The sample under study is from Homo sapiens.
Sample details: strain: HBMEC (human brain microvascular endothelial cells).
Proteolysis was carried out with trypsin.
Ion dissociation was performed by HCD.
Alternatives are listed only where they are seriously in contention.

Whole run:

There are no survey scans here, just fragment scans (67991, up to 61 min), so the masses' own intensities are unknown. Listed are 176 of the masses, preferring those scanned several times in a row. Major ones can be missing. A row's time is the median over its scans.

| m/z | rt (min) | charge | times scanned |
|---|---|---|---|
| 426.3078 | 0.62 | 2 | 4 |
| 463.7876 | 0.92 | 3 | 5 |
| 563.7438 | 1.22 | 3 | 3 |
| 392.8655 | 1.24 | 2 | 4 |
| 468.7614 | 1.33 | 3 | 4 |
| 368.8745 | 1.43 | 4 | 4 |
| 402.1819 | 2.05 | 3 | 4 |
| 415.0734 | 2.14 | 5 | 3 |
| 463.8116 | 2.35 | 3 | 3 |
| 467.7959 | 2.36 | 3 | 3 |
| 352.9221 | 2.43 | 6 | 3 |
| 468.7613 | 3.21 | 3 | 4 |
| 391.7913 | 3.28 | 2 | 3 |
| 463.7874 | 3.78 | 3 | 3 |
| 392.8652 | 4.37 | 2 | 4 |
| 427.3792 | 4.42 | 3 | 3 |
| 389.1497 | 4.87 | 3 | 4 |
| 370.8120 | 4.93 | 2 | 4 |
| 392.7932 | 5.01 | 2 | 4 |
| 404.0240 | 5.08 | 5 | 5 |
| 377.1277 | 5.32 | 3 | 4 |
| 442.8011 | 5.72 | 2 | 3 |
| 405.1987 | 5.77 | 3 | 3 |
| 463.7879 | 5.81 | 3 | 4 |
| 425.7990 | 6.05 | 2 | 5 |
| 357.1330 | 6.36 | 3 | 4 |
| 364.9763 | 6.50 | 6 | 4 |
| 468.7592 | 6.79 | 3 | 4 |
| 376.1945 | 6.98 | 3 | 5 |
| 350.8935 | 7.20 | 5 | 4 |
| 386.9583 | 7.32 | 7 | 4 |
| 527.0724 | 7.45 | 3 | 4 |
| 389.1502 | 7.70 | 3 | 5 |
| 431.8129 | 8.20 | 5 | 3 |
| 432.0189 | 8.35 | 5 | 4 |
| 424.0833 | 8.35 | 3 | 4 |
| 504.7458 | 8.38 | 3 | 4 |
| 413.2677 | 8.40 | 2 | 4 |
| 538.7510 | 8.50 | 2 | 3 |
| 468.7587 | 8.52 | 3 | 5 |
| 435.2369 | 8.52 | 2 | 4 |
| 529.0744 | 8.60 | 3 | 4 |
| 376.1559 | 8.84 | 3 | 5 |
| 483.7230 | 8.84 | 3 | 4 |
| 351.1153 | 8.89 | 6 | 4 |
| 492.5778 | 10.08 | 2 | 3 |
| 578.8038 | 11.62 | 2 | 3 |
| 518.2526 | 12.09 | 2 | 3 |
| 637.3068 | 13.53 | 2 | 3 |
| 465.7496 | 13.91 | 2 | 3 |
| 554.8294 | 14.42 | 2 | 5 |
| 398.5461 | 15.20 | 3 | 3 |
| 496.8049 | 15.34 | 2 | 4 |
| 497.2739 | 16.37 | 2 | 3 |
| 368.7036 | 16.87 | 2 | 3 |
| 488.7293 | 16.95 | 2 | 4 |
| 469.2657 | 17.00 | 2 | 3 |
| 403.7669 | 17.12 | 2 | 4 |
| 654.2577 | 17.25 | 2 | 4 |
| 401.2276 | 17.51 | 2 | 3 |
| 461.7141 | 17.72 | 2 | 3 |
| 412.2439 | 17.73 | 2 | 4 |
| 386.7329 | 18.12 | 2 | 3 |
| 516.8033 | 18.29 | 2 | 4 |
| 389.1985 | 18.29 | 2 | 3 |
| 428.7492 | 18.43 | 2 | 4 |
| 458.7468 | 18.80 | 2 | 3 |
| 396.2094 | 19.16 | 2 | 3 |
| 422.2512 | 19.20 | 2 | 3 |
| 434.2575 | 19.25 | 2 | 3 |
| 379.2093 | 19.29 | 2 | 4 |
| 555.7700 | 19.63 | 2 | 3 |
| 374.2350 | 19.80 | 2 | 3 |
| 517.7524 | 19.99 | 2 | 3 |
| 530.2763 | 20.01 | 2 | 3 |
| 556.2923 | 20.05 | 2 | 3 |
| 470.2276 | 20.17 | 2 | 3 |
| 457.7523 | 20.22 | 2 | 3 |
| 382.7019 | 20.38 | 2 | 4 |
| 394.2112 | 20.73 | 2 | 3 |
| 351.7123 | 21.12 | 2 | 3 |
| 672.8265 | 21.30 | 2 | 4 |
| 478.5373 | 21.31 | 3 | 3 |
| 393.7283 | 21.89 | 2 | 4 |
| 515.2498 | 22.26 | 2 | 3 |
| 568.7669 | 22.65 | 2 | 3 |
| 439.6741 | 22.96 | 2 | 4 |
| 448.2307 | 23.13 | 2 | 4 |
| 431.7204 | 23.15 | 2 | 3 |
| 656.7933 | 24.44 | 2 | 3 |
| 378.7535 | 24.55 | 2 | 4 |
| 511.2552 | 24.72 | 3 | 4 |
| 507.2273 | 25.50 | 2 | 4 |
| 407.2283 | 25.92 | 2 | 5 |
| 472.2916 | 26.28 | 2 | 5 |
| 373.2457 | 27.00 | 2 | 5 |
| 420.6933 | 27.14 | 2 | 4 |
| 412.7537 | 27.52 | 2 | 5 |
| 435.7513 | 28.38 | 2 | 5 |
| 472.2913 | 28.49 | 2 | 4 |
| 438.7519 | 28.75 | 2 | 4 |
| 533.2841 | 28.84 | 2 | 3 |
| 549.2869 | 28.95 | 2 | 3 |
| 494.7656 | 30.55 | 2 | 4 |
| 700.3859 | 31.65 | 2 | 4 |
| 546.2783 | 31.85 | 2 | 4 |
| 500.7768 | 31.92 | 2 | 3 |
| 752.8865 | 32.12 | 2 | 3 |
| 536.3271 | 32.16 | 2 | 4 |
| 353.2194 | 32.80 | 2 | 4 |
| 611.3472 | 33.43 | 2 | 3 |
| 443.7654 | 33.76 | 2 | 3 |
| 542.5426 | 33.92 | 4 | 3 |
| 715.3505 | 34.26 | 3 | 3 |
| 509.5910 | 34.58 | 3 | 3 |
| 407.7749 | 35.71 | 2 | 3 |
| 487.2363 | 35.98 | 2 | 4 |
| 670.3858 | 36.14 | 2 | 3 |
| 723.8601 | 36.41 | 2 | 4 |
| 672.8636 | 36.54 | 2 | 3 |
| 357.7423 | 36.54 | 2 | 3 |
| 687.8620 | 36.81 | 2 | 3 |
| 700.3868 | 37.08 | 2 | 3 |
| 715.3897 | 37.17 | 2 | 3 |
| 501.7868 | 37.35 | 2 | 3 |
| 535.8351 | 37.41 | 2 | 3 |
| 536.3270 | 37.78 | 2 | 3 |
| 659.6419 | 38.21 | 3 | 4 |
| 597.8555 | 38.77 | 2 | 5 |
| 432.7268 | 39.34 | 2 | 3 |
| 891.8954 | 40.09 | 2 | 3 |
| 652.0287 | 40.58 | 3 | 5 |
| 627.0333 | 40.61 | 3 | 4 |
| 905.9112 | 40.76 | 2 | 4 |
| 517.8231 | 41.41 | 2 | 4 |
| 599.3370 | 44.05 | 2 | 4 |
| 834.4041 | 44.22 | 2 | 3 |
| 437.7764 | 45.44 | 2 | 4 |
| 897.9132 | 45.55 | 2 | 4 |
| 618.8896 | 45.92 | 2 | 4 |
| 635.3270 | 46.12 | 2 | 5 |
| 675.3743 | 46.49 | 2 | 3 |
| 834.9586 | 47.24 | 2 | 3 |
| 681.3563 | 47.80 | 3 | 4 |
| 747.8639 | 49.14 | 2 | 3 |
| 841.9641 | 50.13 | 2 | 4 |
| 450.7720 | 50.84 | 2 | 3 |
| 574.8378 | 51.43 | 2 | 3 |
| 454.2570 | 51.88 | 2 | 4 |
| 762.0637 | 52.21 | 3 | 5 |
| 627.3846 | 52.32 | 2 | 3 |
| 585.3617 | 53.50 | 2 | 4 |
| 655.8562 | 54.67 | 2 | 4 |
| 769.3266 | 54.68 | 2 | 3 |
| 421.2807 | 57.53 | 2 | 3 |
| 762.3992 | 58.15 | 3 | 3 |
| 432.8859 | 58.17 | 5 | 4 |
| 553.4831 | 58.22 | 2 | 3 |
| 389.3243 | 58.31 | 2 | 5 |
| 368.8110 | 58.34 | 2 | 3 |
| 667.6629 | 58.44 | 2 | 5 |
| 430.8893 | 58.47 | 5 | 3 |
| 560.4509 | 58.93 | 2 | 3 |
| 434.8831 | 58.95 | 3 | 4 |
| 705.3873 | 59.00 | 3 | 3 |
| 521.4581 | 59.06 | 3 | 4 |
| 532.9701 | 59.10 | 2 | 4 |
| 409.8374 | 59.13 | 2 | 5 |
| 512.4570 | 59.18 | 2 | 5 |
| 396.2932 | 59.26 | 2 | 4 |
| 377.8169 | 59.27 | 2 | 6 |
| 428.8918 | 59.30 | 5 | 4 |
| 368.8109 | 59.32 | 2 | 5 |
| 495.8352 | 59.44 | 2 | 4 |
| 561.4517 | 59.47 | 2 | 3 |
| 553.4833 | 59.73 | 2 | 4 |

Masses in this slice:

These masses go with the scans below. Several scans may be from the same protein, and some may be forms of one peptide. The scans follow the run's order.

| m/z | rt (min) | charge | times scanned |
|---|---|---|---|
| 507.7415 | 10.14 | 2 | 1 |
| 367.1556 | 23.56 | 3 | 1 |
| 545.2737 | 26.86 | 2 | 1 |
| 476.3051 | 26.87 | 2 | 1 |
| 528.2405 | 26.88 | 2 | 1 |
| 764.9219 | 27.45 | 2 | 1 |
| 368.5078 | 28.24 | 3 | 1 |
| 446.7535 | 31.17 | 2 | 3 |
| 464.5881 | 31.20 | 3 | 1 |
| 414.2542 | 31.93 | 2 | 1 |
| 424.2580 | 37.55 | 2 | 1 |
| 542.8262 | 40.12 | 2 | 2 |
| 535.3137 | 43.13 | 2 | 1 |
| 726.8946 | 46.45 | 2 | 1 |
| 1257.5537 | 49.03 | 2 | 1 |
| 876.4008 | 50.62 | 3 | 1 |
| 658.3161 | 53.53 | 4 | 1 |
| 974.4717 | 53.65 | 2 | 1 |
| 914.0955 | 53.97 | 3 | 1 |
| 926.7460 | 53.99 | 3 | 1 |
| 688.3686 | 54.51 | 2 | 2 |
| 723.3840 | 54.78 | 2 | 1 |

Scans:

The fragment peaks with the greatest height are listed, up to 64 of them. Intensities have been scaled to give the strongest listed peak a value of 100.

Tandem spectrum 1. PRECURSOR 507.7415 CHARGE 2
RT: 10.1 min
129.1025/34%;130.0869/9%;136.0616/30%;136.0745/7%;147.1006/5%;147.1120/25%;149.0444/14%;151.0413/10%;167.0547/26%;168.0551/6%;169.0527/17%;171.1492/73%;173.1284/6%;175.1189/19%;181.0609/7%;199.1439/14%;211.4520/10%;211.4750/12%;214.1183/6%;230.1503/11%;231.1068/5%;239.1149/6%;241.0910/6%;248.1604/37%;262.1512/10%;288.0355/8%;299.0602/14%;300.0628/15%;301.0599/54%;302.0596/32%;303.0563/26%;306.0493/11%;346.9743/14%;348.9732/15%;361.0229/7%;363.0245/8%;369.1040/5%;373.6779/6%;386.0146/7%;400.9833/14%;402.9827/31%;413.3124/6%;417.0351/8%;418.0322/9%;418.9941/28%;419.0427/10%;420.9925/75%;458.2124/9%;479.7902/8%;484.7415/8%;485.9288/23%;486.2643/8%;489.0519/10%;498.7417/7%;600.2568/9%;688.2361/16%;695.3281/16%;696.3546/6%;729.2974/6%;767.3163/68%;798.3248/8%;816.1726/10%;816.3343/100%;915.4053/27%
Peak assignments: 147.1120 y1 +K; 248.1604 y2 +T; 600.2568 y5 +TND(+21.98); 729.2974 y6 +E; 816.3343 y7 +S; 915.4053 y8 +V; 458.2124 y8²⁺; 199.1439 b2 +VV; 767.3163 b7; 129.1025 y1-H2O; 130.0869 y1-NH3; 230.1503 y2-H2O; 798.3248 y7-H2O; 171.1492 a2; 498.7417 precursor-H2O²⁺
Top candidate: VVSETNDTK and a sodium ion in place of a proton (+21.982 Da), position not fixed by the fragments
Confidence: 90%

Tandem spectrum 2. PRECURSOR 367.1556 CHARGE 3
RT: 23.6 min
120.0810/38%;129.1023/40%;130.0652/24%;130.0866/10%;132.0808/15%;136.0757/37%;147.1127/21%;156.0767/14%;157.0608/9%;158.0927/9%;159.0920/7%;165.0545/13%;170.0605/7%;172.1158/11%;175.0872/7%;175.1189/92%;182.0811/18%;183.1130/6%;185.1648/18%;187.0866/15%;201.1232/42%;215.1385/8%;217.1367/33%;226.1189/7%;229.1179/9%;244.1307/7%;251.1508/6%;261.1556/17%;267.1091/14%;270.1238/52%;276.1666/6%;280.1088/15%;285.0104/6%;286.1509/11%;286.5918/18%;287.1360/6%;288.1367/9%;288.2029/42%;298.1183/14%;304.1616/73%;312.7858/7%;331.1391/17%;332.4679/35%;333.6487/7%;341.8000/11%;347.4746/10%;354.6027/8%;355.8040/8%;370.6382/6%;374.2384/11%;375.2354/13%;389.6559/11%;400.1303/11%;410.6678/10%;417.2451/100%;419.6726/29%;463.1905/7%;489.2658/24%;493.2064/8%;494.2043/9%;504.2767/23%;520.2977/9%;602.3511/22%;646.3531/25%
Peak assignments: 175.1189 y1 +R; 288.2029 y2 +I; 419.6726 y7²⁺; 493.2064 y8²⁺ +F; 158.0927 y1-NH3; 410.6678 y7-H2O²⁺; 120.0810 F immonium
Top candidate: NFGDQPDIR + a calcium ion in place of two protons (+37.947 Da) (site open)
Confidence: 90%

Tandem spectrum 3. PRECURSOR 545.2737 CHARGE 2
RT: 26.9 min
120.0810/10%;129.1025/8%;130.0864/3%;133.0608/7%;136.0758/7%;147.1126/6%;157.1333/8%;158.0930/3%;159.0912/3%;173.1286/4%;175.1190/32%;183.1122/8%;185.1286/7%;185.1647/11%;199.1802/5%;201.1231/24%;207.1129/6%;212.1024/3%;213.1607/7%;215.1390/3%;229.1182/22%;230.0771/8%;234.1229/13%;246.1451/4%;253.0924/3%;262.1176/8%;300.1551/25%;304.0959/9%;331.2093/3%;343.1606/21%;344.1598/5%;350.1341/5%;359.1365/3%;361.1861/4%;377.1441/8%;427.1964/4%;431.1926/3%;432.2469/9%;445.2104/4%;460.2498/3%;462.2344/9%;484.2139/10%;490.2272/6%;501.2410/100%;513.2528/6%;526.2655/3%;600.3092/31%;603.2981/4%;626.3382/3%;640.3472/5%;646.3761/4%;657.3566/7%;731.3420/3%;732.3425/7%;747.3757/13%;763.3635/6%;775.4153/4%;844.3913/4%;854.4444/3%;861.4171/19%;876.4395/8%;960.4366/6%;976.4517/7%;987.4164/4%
Peak assignments: 175.1190 y1 +R; 501.2410 y4 +PND; 600.3092 y5 +V; 747.3757 y6 +F; 861.4171 y7 +N; 976.4517 y8 +D; 229.1182 b2 +LD; 343.1606 b3 +N; 490.2272 b4 +F; 158.0930 y1-NH3; 484.2139 y4-NH3; 844.3913 y7-NH3; 201.1231 a2; 462.2344 a4; 212.1024 internal PN; 230.0771 internal DN; 234.1229 internal NF-CO; 262.1176 internal NF; 361.1861 internal NFV; 377.1441 internal DNF; 120.0810 F immonium
Top candidate: LDNFVPNDR
Confidence: 99%

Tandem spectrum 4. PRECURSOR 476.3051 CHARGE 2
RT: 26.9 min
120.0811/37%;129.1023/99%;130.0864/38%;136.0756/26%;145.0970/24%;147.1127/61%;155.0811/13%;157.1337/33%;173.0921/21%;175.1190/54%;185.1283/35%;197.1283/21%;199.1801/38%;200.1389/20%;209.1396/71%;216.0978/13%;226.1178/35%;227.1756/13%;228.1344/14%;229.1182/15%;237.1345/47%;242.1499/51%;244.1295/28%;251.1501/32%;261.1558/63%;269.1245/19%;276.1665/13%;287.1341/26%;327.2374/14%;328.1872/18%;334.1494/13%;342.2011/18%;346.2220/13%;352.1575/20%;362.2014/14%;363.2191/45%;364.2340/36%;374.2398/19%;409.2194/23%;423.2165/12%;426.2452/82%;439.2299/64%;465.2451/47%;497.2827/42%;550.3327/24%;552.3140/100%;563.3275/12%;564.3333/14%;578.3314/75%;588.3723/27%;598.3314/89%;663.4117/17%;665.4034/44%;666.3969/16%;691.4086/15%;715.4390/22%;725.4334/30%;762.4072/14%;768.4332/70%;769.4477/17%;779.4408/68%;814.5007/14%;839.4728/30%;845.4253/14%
Peak assignments: 147.1127 y1 +K; 362.2014 y3 +SQ; 588.3723 y5 +LL; 725.4334 y6 +H; 363.2191 y6²⁺; 227.1756 b2 +LI; 364.2340 b3 +H; 129.1023 y1-H2O; 130.0864 y1-NH3; 346.2220 b3-H2O; 199.1801 a2
Top candidate: LIHLLSQK
Confidence: 85%

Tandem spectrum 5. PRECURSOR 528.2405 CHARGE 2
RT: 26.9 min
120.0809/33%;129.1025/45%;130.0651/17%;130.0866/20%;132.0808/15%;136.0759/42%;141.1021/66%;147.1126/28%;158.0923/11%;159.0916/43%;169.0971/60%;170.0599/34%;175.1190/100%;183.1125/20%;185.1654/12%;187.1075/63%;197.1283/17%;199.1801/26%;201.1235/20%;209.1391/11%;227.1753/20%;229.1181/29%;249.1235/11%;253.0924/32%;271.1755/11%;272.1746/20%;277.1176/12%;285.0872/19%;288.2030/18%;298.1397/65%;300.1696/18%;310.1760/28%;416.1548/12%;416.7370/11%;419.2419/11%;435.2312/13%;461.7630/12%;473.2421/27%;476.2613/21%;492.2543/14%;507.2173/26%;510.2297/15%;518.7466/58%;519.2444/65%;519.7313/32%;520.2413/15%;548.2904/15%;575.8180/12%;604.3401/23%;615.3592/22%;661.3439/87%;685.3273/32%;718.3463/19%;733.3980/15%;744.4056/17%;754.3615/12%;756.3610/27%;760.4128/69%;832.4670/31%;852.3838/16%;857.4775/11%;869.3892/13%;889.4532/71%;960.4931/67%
Peak assignments: 147.1126 y1 +K; 310.1760 y2 +Y; 754.3615 y6; 869.3892 y7 +D; 129.1025 y1-H2O; 130.0866 y1-NH3; 519.7313 precursor-NH3²⁺; 136.0759 Y immonium; 159.0916 W immonium
Top candidate: WDTDVEYK
Confidence: 80%

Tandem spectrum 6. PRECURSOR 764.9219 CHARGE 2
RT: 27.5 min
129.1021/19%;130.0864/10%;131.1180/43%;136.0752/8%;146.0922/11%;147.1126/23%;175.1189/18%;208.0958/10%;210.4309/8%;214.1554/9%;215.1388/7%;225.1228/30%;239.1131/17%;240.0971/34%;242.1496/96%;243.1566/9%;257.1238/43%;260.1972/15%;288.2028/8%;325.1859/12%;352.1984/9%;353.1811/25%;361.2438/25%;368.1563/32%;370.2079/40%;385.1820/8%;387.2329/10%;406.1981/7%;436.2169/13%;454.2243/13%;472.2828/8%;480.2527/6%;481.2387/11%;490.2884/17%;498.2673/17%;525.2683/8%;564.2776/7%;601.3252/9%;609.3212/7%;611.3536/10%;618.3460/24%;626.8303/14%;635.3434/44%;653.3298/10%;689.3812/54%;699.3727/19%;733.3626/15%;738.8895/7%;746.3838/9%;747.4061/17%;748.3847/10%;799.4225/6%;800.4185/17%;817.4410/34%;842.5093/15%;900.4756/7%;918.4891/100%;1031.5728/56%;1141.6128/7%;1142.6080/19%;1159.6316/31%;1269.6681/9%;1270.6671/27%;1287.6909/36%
Peak assignments: 147.1126 y1 +K; 260.1972 y2 +L; 361.2438 y3 +T; 490.2884 y4 +E; 618.3460 y5 +Q; 689.3812 y6 +A; 817.4410 y7 +Q; 918.4891 y8 +T; 1031.5728 y9 +L; 1159.6316 y10 +Q; 1287.6909 y11 +Q; 242.1496 b2 +LQ; 370.2079 b3 +Q; 498.2673 b4 +Q; 611.3536 b5 +L; 129.1021 y1-H2O; 130.0864 y1-NH3; 601.3252 y5-NH3; 800.4185 y7-NH3; 900.4756 y8-H2O; 1141.6128 y10-H2O; 1142.6080 y10-NH3; 1270.6671 y11-NH3; 635.3434 y11-H2O²⁺; 699.3727 y12-H2O²⁺; 225.1228 b2-NH3; 352.1984 b3-H2O; 353.1811 b3-NH3; 480.2527 b4-H2O; 481.2387 b4-NH3; 214.1554 a2; 215.1388 internal LT; 257.1238 internal QQ; 385.1820 internal QQQ
Top candidate: LQQQLTQAQETLK
Confidence: 99%

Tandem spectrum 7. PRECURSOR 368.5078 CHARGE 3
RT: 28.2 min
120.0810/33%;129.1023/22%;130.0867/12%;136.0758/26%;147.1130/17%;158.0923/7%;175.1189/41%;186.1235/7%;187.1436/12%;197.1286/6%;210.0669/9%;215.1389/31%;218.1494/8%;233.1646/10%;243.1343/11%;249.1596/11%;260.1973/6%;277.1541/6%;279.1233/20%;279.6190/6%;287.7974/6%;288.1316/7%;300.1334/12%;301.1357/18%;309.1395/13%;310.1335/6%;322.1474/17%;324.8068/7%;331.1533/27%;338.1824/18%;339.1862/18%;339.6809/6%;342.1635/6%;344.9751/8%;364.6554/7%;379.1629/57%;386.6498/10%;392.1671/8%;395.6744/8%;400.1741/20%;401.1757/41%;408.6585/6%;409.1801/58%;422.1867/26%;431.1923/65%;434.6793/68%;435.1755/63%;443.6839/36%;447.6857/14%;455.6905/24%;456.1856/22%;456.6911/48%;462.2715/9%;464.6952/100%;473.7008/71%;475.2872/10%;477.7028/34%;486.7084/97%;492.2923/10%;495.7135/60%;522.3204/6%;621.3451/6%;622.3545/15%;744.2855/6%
Peak assignments: 175.1189 y1 +R; 338.1824 y2 +Y; 395.6744 y6²⁺; 431.1923 y7²⁺ +A; 287.7974 y7³⁺; 495.7135 y8²⁺ +E; 243.1343 b2 +LE; 158.0923 y1-NH3; 422.1867 y7-H2O²⁺; 486.7084 y8-H2O²⁺; 215.1389 a2; 136.0758 Y immonium; 288.1316 y7³⁺ isotope
Top candidate: LEAEIATYR, carrying a calcium ion in place of two protons (+37.947 Da) at an undetermined site
Confidence: 90%

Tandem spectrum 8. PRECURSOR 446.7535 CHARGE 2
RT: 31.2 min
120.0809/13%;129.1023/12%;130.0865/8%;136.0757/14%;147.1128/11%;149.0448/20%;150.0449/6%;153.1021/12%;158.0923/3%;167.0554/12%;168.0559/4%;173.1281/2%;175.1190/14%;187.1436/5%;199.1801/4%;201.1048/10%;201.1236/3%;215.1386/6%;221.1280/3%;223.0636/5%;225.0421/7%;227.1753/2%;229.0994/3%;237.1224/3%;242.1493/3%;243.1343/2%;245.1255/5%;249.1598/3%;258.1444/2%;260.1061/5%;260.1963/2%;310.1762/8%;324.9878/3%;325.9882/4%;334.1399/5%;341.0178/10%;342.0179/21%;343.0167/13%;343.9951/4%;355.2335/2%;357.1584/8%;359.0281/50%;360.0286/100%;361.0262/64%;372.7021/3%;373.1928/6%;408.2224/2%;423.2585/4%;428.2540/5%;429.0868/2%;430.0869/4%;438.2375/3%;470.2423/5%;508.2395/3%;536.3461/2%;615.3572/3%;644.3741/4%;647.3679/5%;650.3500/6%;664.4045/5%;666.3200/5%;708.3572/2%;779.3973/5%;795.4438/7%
Peak assignments: 147.1128 y1 +K; 310.1762 y2 +Y; 423.2585 y3 +L; 536.3461 y4 +I; 664.4045 y5 +Q; 795.4438 y6 +M; 229.0994 b2 +PM; 357.1584 b3 +Q; 470.2423 b4 +I; 129.1023 y1-H2O; 130.0865 y1-NH3; 647.3679 y5-NH3; 201.1048 a2; 438.2375 precursor-NH3²⁺; 136.0757 Y immonium
Top candidate: PMQILYK
Confidence: 90%

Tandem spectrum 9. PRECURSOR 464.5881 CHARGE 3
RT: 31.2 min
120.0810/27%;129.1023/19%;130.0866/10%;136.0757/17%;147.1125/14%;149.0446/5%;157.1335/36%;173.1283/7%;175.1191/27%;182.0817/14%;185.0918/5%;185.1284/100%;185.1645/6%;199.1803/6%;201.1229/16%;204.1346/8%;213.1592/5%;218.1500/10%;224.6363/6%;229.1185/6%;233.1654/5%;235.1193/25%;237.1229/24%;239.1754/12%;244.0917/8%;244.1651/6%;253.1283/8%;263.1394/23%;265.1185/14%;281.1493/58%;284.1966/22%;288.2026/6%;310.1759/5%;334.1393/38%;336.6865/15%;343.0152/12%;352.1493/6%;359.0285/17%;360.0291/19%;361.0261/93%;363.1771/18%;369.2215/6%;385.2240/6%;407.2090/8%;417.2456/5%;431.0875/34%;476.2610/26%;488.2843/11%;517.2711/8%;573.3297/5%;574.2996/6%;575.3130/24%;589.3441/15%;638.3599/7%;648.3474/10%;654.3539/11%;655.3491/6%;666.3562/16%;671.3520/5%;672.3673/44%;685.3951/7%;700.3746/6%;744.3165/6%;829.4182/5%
Peak assignments: 175.1191 y1 +R; 417.2456 y3 +IE; 488.2843 y4 +A; 575.3130 y5 +S; 672.3673 y6 +P; 336.6865 y6²⁺; 235.1193 b2 +PH; 363.1771 b3 +Q; 476.2610 b4 +I; 589.3441 b5 +I; 654.3539 y6-H2O
Top candidate: PHQIIMPSAIER
Confidence: 98%

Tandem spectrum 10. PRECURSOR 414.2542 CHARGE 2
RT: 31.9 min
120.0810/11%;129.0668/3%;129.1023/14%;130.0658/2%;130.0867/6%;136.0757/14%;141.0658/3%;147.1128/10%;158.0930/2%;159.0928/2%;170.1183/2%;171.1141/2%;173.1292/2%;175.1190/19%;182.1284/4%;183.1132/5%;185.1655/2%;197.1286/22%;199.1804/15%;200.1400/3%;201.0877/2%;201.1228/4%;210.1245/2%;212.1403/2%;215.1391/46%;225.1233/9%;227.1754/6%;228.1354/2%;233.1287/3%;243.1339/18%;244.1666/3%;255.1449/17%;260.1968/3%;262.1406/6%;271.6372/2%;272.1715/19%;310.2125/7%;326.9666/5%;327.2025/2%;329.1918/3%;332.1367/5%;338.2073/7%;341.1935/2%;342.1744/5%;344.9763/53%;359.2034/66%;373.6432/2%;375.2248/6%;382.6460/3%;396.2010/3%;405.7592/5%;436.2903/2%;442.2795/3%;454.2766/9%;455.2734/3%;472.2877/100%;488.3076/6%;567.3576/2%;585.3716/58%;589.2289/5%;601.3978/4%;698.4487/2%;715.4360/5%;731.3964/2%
Peak assignments: 175.1190 y1 +R; 472.2877 y4 +SPL; 585.3716 y5 +L; 698.4487 y6 +I; 243.1339 b2 +EI; 158.0930 y1-NH3; 454.2766 y4-H2O; 228.1354 y4-NH3²⁺; 567.3576 y5-H2O; 225.1233 b2-H2O; 338.2073 b3-H2O; 215.1391 a2; 173.1292 internal LS-CO; 183.1132 internal LS-H2O; 199.1804 internal IL-CO; 201.1228 internal LS; 227.1754 internal IL
Top candidate: EILSPLR
Confidence: 85%
Alternatives: EILSLPR 5%

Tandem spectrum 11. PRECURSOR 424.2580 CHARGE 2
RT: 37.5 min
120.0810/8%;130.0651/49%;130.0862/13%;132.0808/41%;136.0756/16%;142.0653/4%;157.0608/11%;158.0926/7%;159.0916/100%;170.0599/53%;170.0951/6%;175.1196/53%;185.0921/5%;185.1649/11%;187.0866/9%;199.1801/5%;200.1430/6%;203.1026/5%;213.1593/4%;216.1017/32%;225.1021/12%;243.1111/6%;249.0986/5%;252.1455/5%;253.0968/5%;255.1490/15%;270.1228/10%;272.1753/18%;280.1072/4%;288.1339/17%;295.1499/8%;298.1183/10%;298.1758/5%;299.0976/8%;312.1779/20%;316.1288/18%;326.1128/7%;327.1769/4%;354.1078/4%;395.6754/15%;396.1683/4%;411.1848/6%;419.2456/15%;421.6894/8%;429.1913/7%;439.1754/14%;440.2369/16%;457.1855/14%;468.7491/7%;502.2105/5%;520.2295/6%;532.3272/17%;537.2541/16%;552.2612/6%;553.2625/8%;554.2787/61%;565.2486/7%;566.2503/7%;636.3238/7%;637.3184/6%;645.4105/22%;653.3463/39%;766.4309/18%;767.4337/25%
Peak assignments: 175.1196 y1 +R; 419.2456 y3 +IM; 532.3272 y4 +I; 645.4105 y5 +L; 203.1026 b2 +TT; 158.0926 y1-NH3; 185.0921 b2-H2O; 298.1758 b3-H2O
Top candidate: TTLIIMR
Confidence: 90%

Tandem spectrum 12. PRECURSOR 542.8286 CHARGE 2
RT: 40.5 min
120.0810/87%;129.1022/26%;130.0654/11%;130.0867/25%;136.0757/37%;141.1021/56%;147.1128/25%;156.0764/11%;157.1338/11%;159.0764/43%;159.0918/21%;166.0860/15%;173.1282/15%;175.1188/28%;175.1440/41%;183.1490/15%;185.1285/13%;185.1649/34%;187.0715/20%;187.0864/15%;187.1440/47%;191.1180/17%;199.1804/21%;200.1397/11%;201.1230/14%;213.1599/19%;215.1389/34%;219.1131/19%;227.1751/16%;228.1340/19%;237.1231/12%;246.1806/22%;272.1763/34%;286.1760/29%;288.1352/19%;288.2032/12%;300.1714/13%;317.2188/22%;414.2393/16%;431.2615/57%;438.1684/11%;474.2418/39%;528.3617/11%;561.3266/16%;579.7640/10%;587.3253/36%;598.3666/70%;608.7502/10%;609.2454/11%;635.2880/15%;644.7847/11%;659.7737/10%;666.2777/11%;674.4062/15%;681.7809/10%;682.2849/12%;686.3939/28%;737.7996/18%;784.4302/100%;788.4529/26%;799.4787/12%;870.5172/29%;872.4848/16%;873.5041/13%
Peak assignments: 175.1188 y1 +R; 474.2418 y6; 587.3253 y7 +L; 686.3939 y8 +V; 799.4787 y9 +L; 870.5172 y10 +A; 215.1389 b2 +TI; 286.1760 b3 +A; 187.1440 a2
Top candidate: TIALVLGGGGAR
Confidence: 99%

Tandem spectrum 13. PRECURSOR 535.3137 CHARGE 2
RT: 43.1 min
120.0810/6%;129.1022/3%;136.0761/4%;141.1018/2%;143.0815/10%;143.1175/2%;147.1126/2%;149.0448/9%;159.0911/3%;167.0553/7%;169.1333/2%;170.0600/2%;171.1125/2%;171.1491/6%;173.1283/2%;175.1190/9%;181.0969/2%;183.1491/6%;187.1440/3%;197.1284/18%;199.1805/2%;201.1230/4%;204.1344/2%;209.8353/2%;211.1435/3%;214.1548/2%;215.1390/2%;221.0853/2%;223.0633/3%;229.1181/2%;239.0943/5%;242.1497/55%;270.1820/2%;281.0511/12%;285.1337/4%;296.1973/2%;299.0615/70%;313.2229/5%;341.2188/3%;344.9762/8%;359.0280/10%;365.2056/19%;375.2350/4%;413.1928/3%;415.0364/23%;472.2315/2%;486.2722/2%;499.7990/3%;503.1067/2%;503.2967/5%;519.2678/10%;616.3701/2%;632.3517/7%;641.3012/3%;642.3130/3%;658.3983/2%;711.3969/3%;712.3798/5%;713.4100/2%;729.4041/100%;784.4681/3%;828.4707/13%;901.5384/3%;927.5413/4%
Peak assignments: 175.1190 y1 +R; 519.2678 y4 +GTW; 632.3517 y5 +L; 729.4041 y6 +P; 365.2056 y6²⁺; 828.4707 y7 +V; 927.5413 y8 +V; 143.0815 b2 +AA; 242.1497 b3 +V; 341.2188 b4 +V; 711.3969 y6-H2O; 712.3798 y6-NH3; 214.1548 a3; 313.2229 a4; 143.1175 internal AV-CO; 169.1333 internal VP-CO; 171.1125 internal AV; 183.1491 internal PL-CO; 197.1284 internal VP; 211.1435 internal PL; 270.1820 internal AVV; 296.1973 internal VVP; 159.0911 W immonium
Top candidate: AAVVPLGTWR
Confidence: 99%

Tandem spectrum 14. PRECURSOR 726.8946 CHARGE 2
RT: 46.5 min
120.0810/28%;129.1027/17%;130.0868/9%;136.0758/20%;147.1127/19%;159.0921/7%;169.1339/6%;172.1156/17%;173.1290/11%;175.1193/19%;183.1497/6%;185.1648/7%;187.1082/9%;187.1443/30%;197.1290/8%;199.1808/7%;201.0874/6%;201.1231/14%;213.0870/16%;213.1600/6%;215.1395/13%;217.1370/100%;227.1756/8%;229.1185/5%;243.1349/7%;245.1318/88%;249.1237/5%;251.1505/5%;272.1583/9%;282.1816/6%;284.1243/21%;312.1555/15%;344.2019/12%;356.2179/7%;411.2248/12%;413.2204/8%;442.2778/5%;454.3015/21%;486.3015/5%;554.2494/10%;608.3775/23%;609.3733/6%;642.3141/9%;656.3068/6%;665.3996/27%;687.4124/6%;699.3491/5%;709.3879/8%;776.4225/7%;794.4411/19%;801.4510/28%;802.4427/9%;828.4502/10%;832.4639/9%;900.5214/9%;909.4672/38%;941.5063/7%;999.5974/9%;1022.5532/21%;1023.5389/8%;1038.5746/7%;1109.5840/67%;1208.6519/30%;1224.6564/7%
Peak assignments: 147.1127 y1 +K; 454.3015 y4 +PPI; 608.3775 y6 +PG; 665.3996 y7 +G; 794.4411 y8 +E; 909.4672 y9 +D; 1022.5532 y10 +L; 1109.5840 y11 +S; 1208.6519 y12 +V; 245.1318 b2 +ML; 344.2019 b3 +V; 129.1027 y1-H2O; 130.0868 y1-NH3; 413.2204 b4-H2O; 217.1370 a2; 173.1290 internal SL-CO; 185.1648 internal LV-CO; 187.1082 internal VS; 201.1231 internal SL; 213.1600 internal LV; 229.1185 internal LD; 284.1243 internal EGP
Top candidate: MLVSLDEGPGPPIK
Confidence: 99%

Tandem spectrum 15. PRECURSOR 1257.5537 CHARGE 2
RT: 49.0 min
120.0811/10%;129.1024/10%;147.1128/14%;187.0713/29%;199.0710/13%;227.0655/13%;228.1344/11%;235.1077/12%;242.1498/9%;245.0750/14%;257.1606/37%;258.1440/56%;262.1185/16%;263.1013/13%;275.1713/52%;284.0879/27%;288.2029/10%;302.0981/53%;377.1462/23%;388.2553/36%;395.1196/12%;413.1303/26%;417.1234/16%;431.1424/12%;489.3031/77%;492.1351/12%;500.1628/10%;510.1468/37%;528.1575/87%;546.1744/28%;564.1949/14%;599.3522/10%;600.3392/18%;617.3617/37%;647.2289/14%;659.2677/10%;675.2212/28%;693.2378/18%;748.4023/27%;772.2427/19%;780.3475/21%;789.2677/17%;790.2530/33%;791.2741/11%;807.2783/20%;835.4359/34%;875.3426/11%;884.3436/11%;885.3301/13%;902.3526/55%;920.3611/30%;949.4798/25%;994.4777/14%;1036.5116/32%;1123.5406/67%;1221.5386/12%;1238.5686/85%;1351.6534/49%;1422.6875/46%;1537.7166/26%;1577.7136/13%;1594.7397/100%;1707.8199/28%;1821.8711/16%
Peak assignments: 147.1128 y1 +K; 275.1713 y2 +Q; 388.2553 y3 +I; 489.3031 y4 +T; 617.3617 y5 +Q; 748.4023 y6 +M; 835.4359 y7 +S; 949.4798 y8 +N; 1036.5116 y9 +S; 1123.5406 y10 +S; 1238.5686 y11 +D; 1351.6534 y12 +L; 1422.6875 y13 +A; 1537.7166 y14 +D; 1594.7397 y15 +G; 1707.8199 y16 +L; 1821.8711 y17 +N; 245.0750 b2 +ED; 302.0981 b3 +G; 431.1424 b4 +E; 693.2378 b6 +DF; 807.2783 b7 +N; 920.3611 b8 +L; 129.1024 y1-H2O; 257.1606 y2-H2O; 258.1440 y2-NH3; 599.3522 y5-H2O; 600.3392 y5-NH3; 1221.5386 y11-NH3; 1577.7136 y15-NH3; 227.0655 b2-H2O; 284.0879 b3-H2O; 413.1303 b4-H2O; 528.1575 b5-H2O; 675.2212 b6-H2O; 789.2677 b7-H2O; 790.2530 b7-NH3; 902.3526 b8-H2O; 187.0713 internal GE; 228.1344 internal NL; 235.1077 internal DF-CO; 242.1498 internal IQ; 262.1185 internal FN; 263.1013 internal DF; 377.1462 internal DFN; 417.1234 internal DGED; 120.0811 F immonium
Top candidate: EDGEDFNLGDALDSSNSMQTIQK
Confidence: 99%

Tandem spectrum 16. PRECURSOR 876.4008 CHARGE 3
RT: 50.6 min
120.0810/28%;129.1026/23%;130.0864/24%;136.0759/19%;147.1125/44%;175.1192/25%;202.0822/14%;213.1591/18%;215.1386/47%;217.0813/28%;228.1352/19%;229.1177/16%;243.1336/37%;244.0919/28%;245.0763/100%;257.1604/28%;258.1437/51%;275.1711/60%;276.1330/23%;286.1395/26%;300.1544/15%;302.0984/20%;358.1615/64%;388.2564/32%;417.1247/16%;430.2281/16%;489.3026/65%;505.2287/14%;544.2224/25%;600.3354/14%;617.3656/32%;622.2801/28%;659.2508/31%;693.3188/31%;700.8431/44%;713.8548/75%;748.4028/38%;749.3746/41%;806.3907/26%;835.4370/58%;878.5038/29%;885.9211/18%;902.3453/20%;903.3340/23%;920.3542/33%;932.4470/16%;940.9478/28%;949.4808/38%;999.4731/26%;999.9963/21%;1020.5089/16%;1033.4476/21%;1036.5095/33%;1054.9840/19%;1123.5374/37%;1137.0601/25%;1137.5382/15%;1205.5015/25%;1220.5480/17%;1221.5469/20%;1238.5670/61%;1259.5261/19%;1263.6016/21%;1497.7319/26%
Relative to scan 15, this peptide measures about 113.09 Da heavier. Shared peaks include that scan's y4, y5, y6, y7, y8, y9, y10 and y11. Shifted by that mass: that scan's b2 to 358.1615 (b3 here), b4 to 544.2224 (b5 here), b7 to 920.3542 (b8 here), b8 to 1033.4476 (b9 here).
Peak assignments: 147.1125 y1 +K; 275.1711 y2 +Q; 388.2564 y3 +I; 489.3026 y4 +T; 617.3656 y5 +Q; 748.4028 y6 +M; 835.4370 y7 +S; 949.4808 y8 +N; 1036.5095 y9 +S; 1123.5374 y10 +S; 1238.5670 y11 +D; 243.1336 b2 +LE; 358.1615 b3 +D; 544.2224 b5 +GE; 659.2508 b6 +D; 920.3542 b8 +FN; 1033.4476 b9 +L; 1205.5015 b11 +GD; 129.1026 y1-H2O; 130.0864 y1-NH3; 257.1604 y2-H2O; 258.1437 y2-NH3; 600.3354 y5-NH3; 932.4470 y8-NH3; 1220.5480 y11-H2O; 1221.5469 y11-NH3; 902.3453 b8-H2O; 903.3340 b8-NH3; 215.1386 a2; 202.0822 internal SN; 217.0813 internal ED-CO; 228.1352 internal NL; 229.1177 internal LD; 244.0919 internal GDA; 245.0763 internal ED; 286.1395 internal LGD; 300.1544 internal DAL; 302.0984 internal EDG; 417.1247 internal DGED; 120.0810 F immonium
Top candidate: LEDGEDFNLGDALDSSNSMQTIQK
Confidence: 99%

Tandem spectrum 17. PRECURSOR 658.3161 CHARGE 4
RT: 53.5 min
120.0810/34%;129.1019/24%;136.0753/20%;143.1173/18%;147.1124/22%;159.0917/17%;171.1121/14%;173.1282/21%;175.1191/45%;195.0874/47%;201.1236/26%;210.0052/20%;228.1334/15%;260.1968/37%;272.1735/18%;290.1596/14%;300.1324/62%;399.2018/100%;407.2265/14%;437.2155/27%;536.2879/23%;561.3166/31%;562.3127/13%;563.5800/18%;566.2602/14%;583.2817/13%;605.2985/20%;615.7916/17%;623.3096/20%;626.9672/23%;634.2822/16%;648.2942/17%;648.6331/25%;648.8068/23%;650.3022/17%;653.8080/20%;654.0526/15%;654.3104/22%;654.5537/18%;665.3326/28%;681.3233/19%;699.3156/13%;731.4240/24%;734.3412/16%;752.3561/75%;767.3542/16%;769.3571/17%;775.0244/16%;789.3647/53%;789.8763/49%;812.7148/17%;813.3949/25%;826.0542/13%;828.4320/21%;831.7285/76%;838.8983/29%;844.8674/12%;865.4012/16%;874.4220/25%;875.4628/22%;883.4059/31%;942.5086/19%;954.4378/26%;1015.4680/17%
Peak assignments: 175.1191 y1 +R; 561.3166 y4 +WTV; 731.4240 y6 +AV; 942.5086 y8 +PN; 789.3647 y14²⁺; 838.8983 y15²⁺ +V; 874.4220 y16²⁺ +A; 195.0874 b2 +HG; 437.2155 b4 +LE; 536.2879 b5 +V; 623.3096 b6 +S; 752.3561 b7 +E; 883.4059 b8 +M; 954.4378 b9 +A; 844.8674 b16²⁺; 828.4320 y7-NH3; 290.1596 b3-H2O; 605.2985 b6-H2O; 734.3412 b7-H2O; 865.4012 b8-H2O; 653.8080 precursor-H2O⁴⁺; 654.0526 precursor-NH3⁴⁺; 159.0917 W immonium
Top candidate: HGLEVSEMAVSELPGNPNAVWTVR, carrying a calcium ion in place of two protons (+37.947 Da) at an undetermined site
Confidence: 90%

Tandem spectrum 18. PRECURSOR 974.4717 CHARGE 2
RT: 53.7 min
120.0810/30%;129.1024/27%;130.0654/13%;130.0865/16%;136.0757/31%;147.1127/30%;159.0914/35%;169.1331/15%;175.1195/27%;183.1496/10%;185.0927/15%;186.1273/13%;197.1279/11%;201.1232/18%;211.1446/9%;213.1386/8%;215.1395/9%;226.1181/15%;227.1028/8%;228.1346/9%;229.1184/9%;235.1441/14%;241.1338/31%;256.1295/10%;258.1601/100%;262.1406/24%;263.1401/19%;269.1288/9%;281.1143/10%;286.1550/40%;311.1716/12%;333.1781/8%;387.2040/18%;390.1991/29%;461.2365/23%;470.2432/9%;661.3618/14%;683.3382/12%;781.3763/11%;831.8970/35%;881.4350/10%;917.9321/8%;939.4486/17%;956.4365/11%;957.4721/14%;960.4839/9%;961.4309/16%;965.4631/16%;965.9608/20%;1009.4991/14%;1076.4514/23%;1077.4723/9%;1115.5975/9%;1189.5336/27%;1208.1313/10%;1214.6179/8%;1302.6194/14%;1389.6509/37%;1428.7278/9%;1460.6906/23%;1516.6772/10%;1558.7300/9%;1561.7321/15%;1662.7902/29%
Peak assignments: 147.1127 y1 +K; 262.1406 y2 +D; 333.1781 y3 +A; 390.1991 y4 +G; 461.2365 y5 +A; 661.3618 y7 +TV; 939.4486 y9 +YD; 1076.4514 y10 +D(+21.98); 1189.5336 y11 +L; 1302.6194 y12 +L; 1389.6509 y13 +S; 1460.6906 y14 +A; 1561.7321 y15 +T; 781.3763 y15²⁺; 1662.7902 y16 +T; 831.8970 y16²⁺; 881.4350 y17²⁺ +V; 286.1550 b2 +WV; 387.2040 b3 +T; 1009.4991 b9; 1558.7300 b14; 129.1024 y1-H2O; 130.0865 y1-NH3; 470.2432 b4-H2O; 258.1601 a2; 965.4631 precursor-H2O²⁺; 965.9608 precursor-NH3²⁺; 201.1232 internal VT; 228.1346 internal VAG; 136.0757 Y immonium; 159.0914 W immonium
Top candidate: WVTTASLLDYDTVAGADK and a sodium ion in place of a proton (+21.982 Da), position not fixed by the fragments
Confidence: 90%

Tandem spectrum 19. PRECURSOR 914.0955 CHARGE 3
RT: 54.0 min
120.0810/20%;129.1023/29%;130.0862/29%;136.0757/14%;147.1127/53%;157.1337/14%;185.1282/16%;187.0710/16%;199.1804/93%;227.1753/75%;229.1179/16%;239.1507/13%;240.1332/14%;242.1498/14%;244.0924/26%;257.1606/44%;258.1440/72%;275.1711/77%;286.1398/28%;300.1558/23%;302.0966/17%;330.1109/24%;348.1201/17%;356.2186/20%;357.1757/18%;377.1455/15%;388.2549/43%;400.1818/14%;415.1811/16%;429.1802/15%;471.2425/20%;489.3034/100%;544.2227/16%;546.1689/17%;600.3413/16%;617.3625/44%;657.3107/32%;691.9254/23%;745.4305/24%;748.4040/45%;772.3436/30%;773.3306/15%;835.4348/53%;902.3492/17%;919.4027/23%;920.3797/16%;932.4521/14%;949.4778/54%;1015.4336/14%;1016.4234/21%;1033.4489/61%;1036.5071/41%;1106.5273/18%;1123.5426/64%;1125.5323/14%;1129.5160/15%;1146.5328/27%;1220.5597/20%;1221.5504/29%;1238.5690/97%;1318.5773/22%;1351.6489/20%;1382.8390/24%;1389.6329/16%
Against scan 16, this peptide measures about 113.08 Da heavier. The peaks in common include scan 16's y4, y5, y6, y7, y8, y9, y10 and y11. Shifted by that mass: that scan's b2 to 356.2186 (b3 here), b3 to 471.2425 (b4 here), b5 to 657.3107 (b6 here), b6 to 772.3436 (b7 here), b8 to 1033.4489 (b9 here).
Peak assignments: 147.1127 y1 +K; 275.1711 y2 +Q; 388.2549 y3 +I; 489.3034 y4 +T; 617.3625 y5 +Q; 748.4040 y6 +M; 835.4348 y7 +S; 949.4778 y8 +N; 1036.5071 y9 +S; 1123.5426 y10 +S; 1238.5690 y11 +D; 1351.6489 y12 +L; 227.1753 b2 +LL; 356.2186 b3 +E; 471.2425 b4 +D; 657.3107 b6 +GE; 772.3436 b7 +D; 919.4027 b8 +F; 1033.4489 b9 +N; 1146.5328 b10 +L; 1318.5773 b12 +GD; 129.1023 y1-H2O; 130.0862 y1-NH3; 257.1606 y2-H2O; 258.1440 y2-NH3; 600.3413 y5-NH3; 932.4521 y8-NH3; 1220.5597 y11-H2O; 1221.5504 y11-NH3; 1015.4336 b9-H2O; 1016.4234 b9-NH3; 1129.5160 b10-NH3; 199.1804 a2; 157.1337 internal AL-CO; 185.1282 internal AL; 187.0710 internal GE; 229.1179 internal LD; 242.1498 internal IQ; 244.0924 internal GDA; 286.1398 internal LGD; 300.1558 internal DAL; 302.0966 internal EDG; 357.1757 internal LGDA; 377.1455 internal DFN; 400.1818 internal NLGD; 415.1811 internal LEDG; 120.0810 F immonium
Top candidate: LLEDGEDFNLGDALDSSNSMQTIQK
Confidence: 99%

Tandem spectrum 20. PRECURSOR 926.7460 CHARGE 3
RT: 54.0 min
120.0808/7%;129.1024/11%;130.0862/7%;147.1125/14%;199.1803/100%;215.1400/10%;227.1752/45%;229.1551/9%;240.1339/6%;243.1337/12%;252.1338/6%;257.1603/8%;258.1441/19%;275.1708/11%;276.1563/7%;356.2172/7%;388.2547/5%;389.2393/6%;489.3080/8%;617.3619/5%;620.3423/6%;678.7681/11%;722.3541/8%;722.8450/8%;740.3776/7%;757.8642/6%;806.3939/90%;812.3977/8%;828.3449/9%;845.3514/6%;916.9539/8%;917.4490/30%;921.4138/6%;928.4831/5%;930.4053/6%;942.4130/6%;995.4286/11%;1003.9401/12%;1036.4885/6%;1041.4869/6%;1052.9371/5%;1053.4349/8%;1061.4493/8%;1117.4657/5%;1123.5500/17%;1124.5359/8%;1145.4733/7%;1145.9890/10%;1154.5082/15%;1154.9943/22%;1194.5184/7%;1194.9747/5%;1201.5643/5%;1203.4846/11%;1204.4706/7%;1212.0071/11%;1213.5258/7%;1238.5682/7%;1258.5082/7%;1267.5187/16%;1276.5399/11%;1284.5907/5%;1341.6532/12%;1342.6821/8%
Relative to scan 19, this peptide measures about 37.95 Da heavier. The peaks in common include scan 19's y1, y2, y3, y4, y5, y9, y10 and y11.
Peak assignments: 147.1125 y1 +K; 275.1708 y2 +Q; 388.2547 y3 +I; 489.3080 y4 +T; 617.3619 y5 +Q; 1036.4885 y9; 1123.5500 y10 +S; 1238.5682 y11 +D; 930.4053 y17²⁺; 1003.9401 y18²⁺ +F; 1061.4493 y19²⁺ +D; 1154.5082 y21²⁺ +GE; 1212.0071 y22²⁺ +D; 1276.5399 y23²⁺ +E; 227.1752 b2 +LL; 356.2172 b3 +E; 129.1024 y1-H2O; 130.0862 y1-NH3; 257.1603 y2-H2O; 258.1441 y2-NH3; 921.4138 y17-H2O²⁺; 995.4286 y18-NH3²⁺; 1052.9371 y19-NH3²⁺; 1117.4657 y20-NH3²⁺; 1145.4733 y21-H2O²⁺; 1145.9890 y21-NH3²⁺; 1203.4846 y22-NH3²⁺; 1267.5187 y23-H2O²⁺; 199.1803 a2; 215.1400 internal TI; 243.1337 internal LE; 120.0808 F immonium; 1053.4349 y19-NH3²⁺ isotope
Top candidate: LLEDGEDFNLGDALDSSNSMQTIQK with a potassium ion in place of a proton (+37.956 Da) (unlocalised)
Confidence: 90%

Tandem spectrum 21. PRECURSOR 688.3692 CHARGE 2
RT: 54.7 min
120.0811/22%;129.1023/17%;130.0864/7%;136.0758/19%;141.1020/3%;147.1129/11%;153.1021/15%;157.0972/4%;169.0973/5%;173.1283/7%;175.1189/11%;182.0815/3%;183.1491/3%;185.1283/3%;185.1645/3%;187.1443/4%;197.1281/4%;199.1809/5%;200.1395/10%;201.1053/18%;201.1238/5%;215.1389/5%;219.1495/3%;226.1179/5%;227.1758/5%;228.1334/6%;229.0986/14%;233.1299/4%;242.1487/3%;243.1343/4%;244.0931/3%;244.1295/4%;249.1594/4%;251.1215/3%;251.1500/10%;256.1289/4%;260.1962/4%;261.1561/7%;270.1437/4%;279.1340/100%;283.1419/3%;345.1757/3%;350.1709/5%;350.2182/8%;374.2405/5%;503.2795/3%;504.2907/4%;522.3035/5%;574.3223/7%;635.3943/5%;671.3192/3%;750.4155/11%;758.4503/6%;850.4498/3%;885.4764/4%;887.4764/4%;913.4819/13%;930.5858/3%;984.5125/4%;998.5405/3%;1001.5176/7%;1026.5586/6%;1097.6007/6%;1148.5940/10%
Peak assignments: 182.0815 y1 +Y; 279.1340 y2 +P; 350.1709 y3 +A; 251.1500 b2 +LH; 350.2182 b3 +V; 522.3035 b5 +TA; 750.4155 b7 +LD; 913.4819 b8 +Y; 1026.5586 b9 +L; 1097.6007 b10 +A; 504.2907 b5-H2O; 136.0758 Y immonium
Top candidate: LHVTALDYLAPY
Confidence: 99%

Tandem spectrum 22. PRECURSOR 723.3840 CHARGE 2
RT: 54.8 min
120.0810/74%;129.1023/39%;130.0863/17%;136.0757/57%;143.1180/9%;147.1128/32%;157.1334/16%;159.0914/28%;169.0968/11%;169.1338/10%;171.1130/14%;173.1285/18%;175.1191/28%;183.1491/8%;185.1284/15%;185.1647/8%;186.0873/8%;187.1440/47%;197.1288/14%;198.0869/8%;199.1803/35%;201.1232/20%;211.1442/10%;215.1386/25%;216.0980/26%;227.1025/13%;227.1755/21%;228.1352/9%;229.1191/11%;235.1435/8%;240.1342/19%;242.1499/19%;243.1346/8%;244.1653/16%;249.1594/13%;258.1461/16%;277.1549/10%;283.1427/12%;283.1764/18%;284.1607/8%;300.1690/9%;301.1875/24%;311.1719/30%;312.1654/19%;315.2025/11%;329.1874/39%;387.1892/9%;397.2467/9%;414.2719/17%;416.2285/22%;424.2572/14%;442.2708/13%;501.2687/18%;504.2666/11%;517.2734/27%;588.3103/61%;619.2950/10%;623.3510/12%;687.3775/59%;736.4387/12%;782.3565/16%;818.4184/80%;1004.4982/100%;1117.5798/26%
Peak assignments: 175.1191 y1 +R; 416.2285 y4 +SPG; 517.2734 y5 +T; 588.3103 y6 +A; 687.3775 y7 +V; 818.4184 y8 +M; 1004.4982 y9 +W; 216.0980 b3 +AGS; 442.2708 b5 +LL; 1117.5798 b11; 312.1654 y3-NH3; 198.0869 b3-H2O; 311.1719 b4-H2O; 424.2572 b5-H2O; 414.2719 a5; 143.1180 internal VA-CO; 171.1130 internal VA; 173.1285 internal SL-CO; 199.1803 internal LL-CO; 201.1232 internal SL; 227.1755 internal LL; 240.1342 internal GSL-H2O; 258.1461 internal GSL; 300.1690 internal LW; 159.0914 W immonium
Top candidate: AGSLLWMVATSPGR
Confidence: 99%

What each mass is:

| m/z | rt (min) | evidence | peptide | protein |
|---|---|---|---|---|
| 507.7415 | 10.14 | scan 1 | VVSETNDTK with a sodium ion in place of a proton (+21.982 Da) (unlocalised) | KRT18 (or a close relative) |
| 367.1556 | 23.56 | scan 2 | NFGDQPDIR + a calcium ion in place of two protons (+37.947 Da) (site open) | SF3B3 |
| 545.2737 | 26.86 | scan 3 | LDNFVPNDR | EBP |
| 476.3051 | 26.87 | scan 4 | LIHLLSQK | PNPLA6 |
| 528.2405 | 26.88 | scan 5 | WDTDVEYK (uncertain) | TBL2, if the peptide is right |
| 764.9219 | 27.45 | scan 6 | LQQQLTQAQETLK | TBL2 |
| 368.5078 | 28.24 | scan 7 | LEAEIATYR with a calcium ion in place of two protons (+37.947 Da) (unlocalised) | KRT18 (or a close relative) |
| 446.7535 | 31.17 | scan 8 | PMQILYK | CNOT1 |
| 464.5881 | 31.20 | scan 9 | PHQIIMPSAIER | USP9X |
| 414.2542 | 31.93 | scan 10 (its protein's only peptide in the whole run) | EILSPLR | VWA7 (or a close relative) (rests on one peptide) |
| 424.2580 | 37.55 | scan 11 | TTLIIMR | SRGAP2 |
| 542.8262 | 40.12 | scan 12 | TIALVLGGGGAR | PNPLA6 |
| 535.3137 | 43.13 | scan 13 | AAVVPLGTWR | EBP |
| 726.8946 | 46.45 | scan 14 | MLVSLDEGPGPPIK | USP9X (or a close relative) |
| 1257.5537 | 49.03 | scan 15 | EDGEDFNLGDALDSSNSMQTIQK | KRT18 (or a close relative) |
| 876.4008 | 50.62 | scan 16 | LEDGEDFNLGDALDSSNSMQTIQK | KRT18 (or a close relative) |
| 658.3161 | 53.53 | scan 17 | HGLEVSEMAVSELPGNPNAVWTVR with a calcium ion in place of two protons (+37.947 Da) (unlocalised) | SF3B3 |
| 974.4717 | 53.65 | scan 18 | WVTTASLLDYDTVAGADK with a sodium ion in place of a proton (+21.982 Da); the site is not settled | SF3B3 |
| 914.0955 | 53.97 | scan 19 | LLEDGEDFNLGDALDSSNSMQTIQK | KRT18 (or a close relative) |
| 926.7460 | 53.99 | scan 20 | LLEDGEDFNLGDALDSSNSMQTIQK with a potassium ion in place of a proton (+37.956 Da) (unlocalised) | KRT18 (or a close relative) |
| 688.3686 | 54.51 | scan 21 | LHVTALDYLAPY | NIP7 |
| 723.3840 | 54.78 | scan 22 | AGSLLWMVATSPGR | SUN2 |

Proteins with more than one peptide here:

- Scans 1, 7, 15, 16, 19 and 20: 5 peptides of Keratin, type I cytoskeletal 18 (KRT18, P05783). These scans cover residues 373-381, 383-407 and 418-426 of its 430 residues.
- Scans 2, 17 and 18: 3 peptides of Splicing factor 3B subunit 3 (SF3B3, Q15393). These scans cover residues 260-268, 440-463 and 1032-1049 of its 1217 residues.
- Scans 3 and 13: 2 peptides of 3-beta-hydroxysteroid-Delta(8),Delta(7)-isomerase (EBP, Q15125). These scans cover residues 18-26 and 53-62 of its 230 residues.
- Scans 4 and 12: 2 peptides of Patatin-like phospholipase domain-containing protein 6 (PNPLA6, Q8IY17). These scans cover residues 742-749 and 978-989 of its 1375 residues.
- Scans 9 and 14: 2 peptides of Ubiquitin carboxyl-terminal hydrolase 9X (USP9X, Q93008). These scans cover residues 1978-1989 and 2206-2219 of its 2554 residues. 1 of the peptides could also come from a close relative.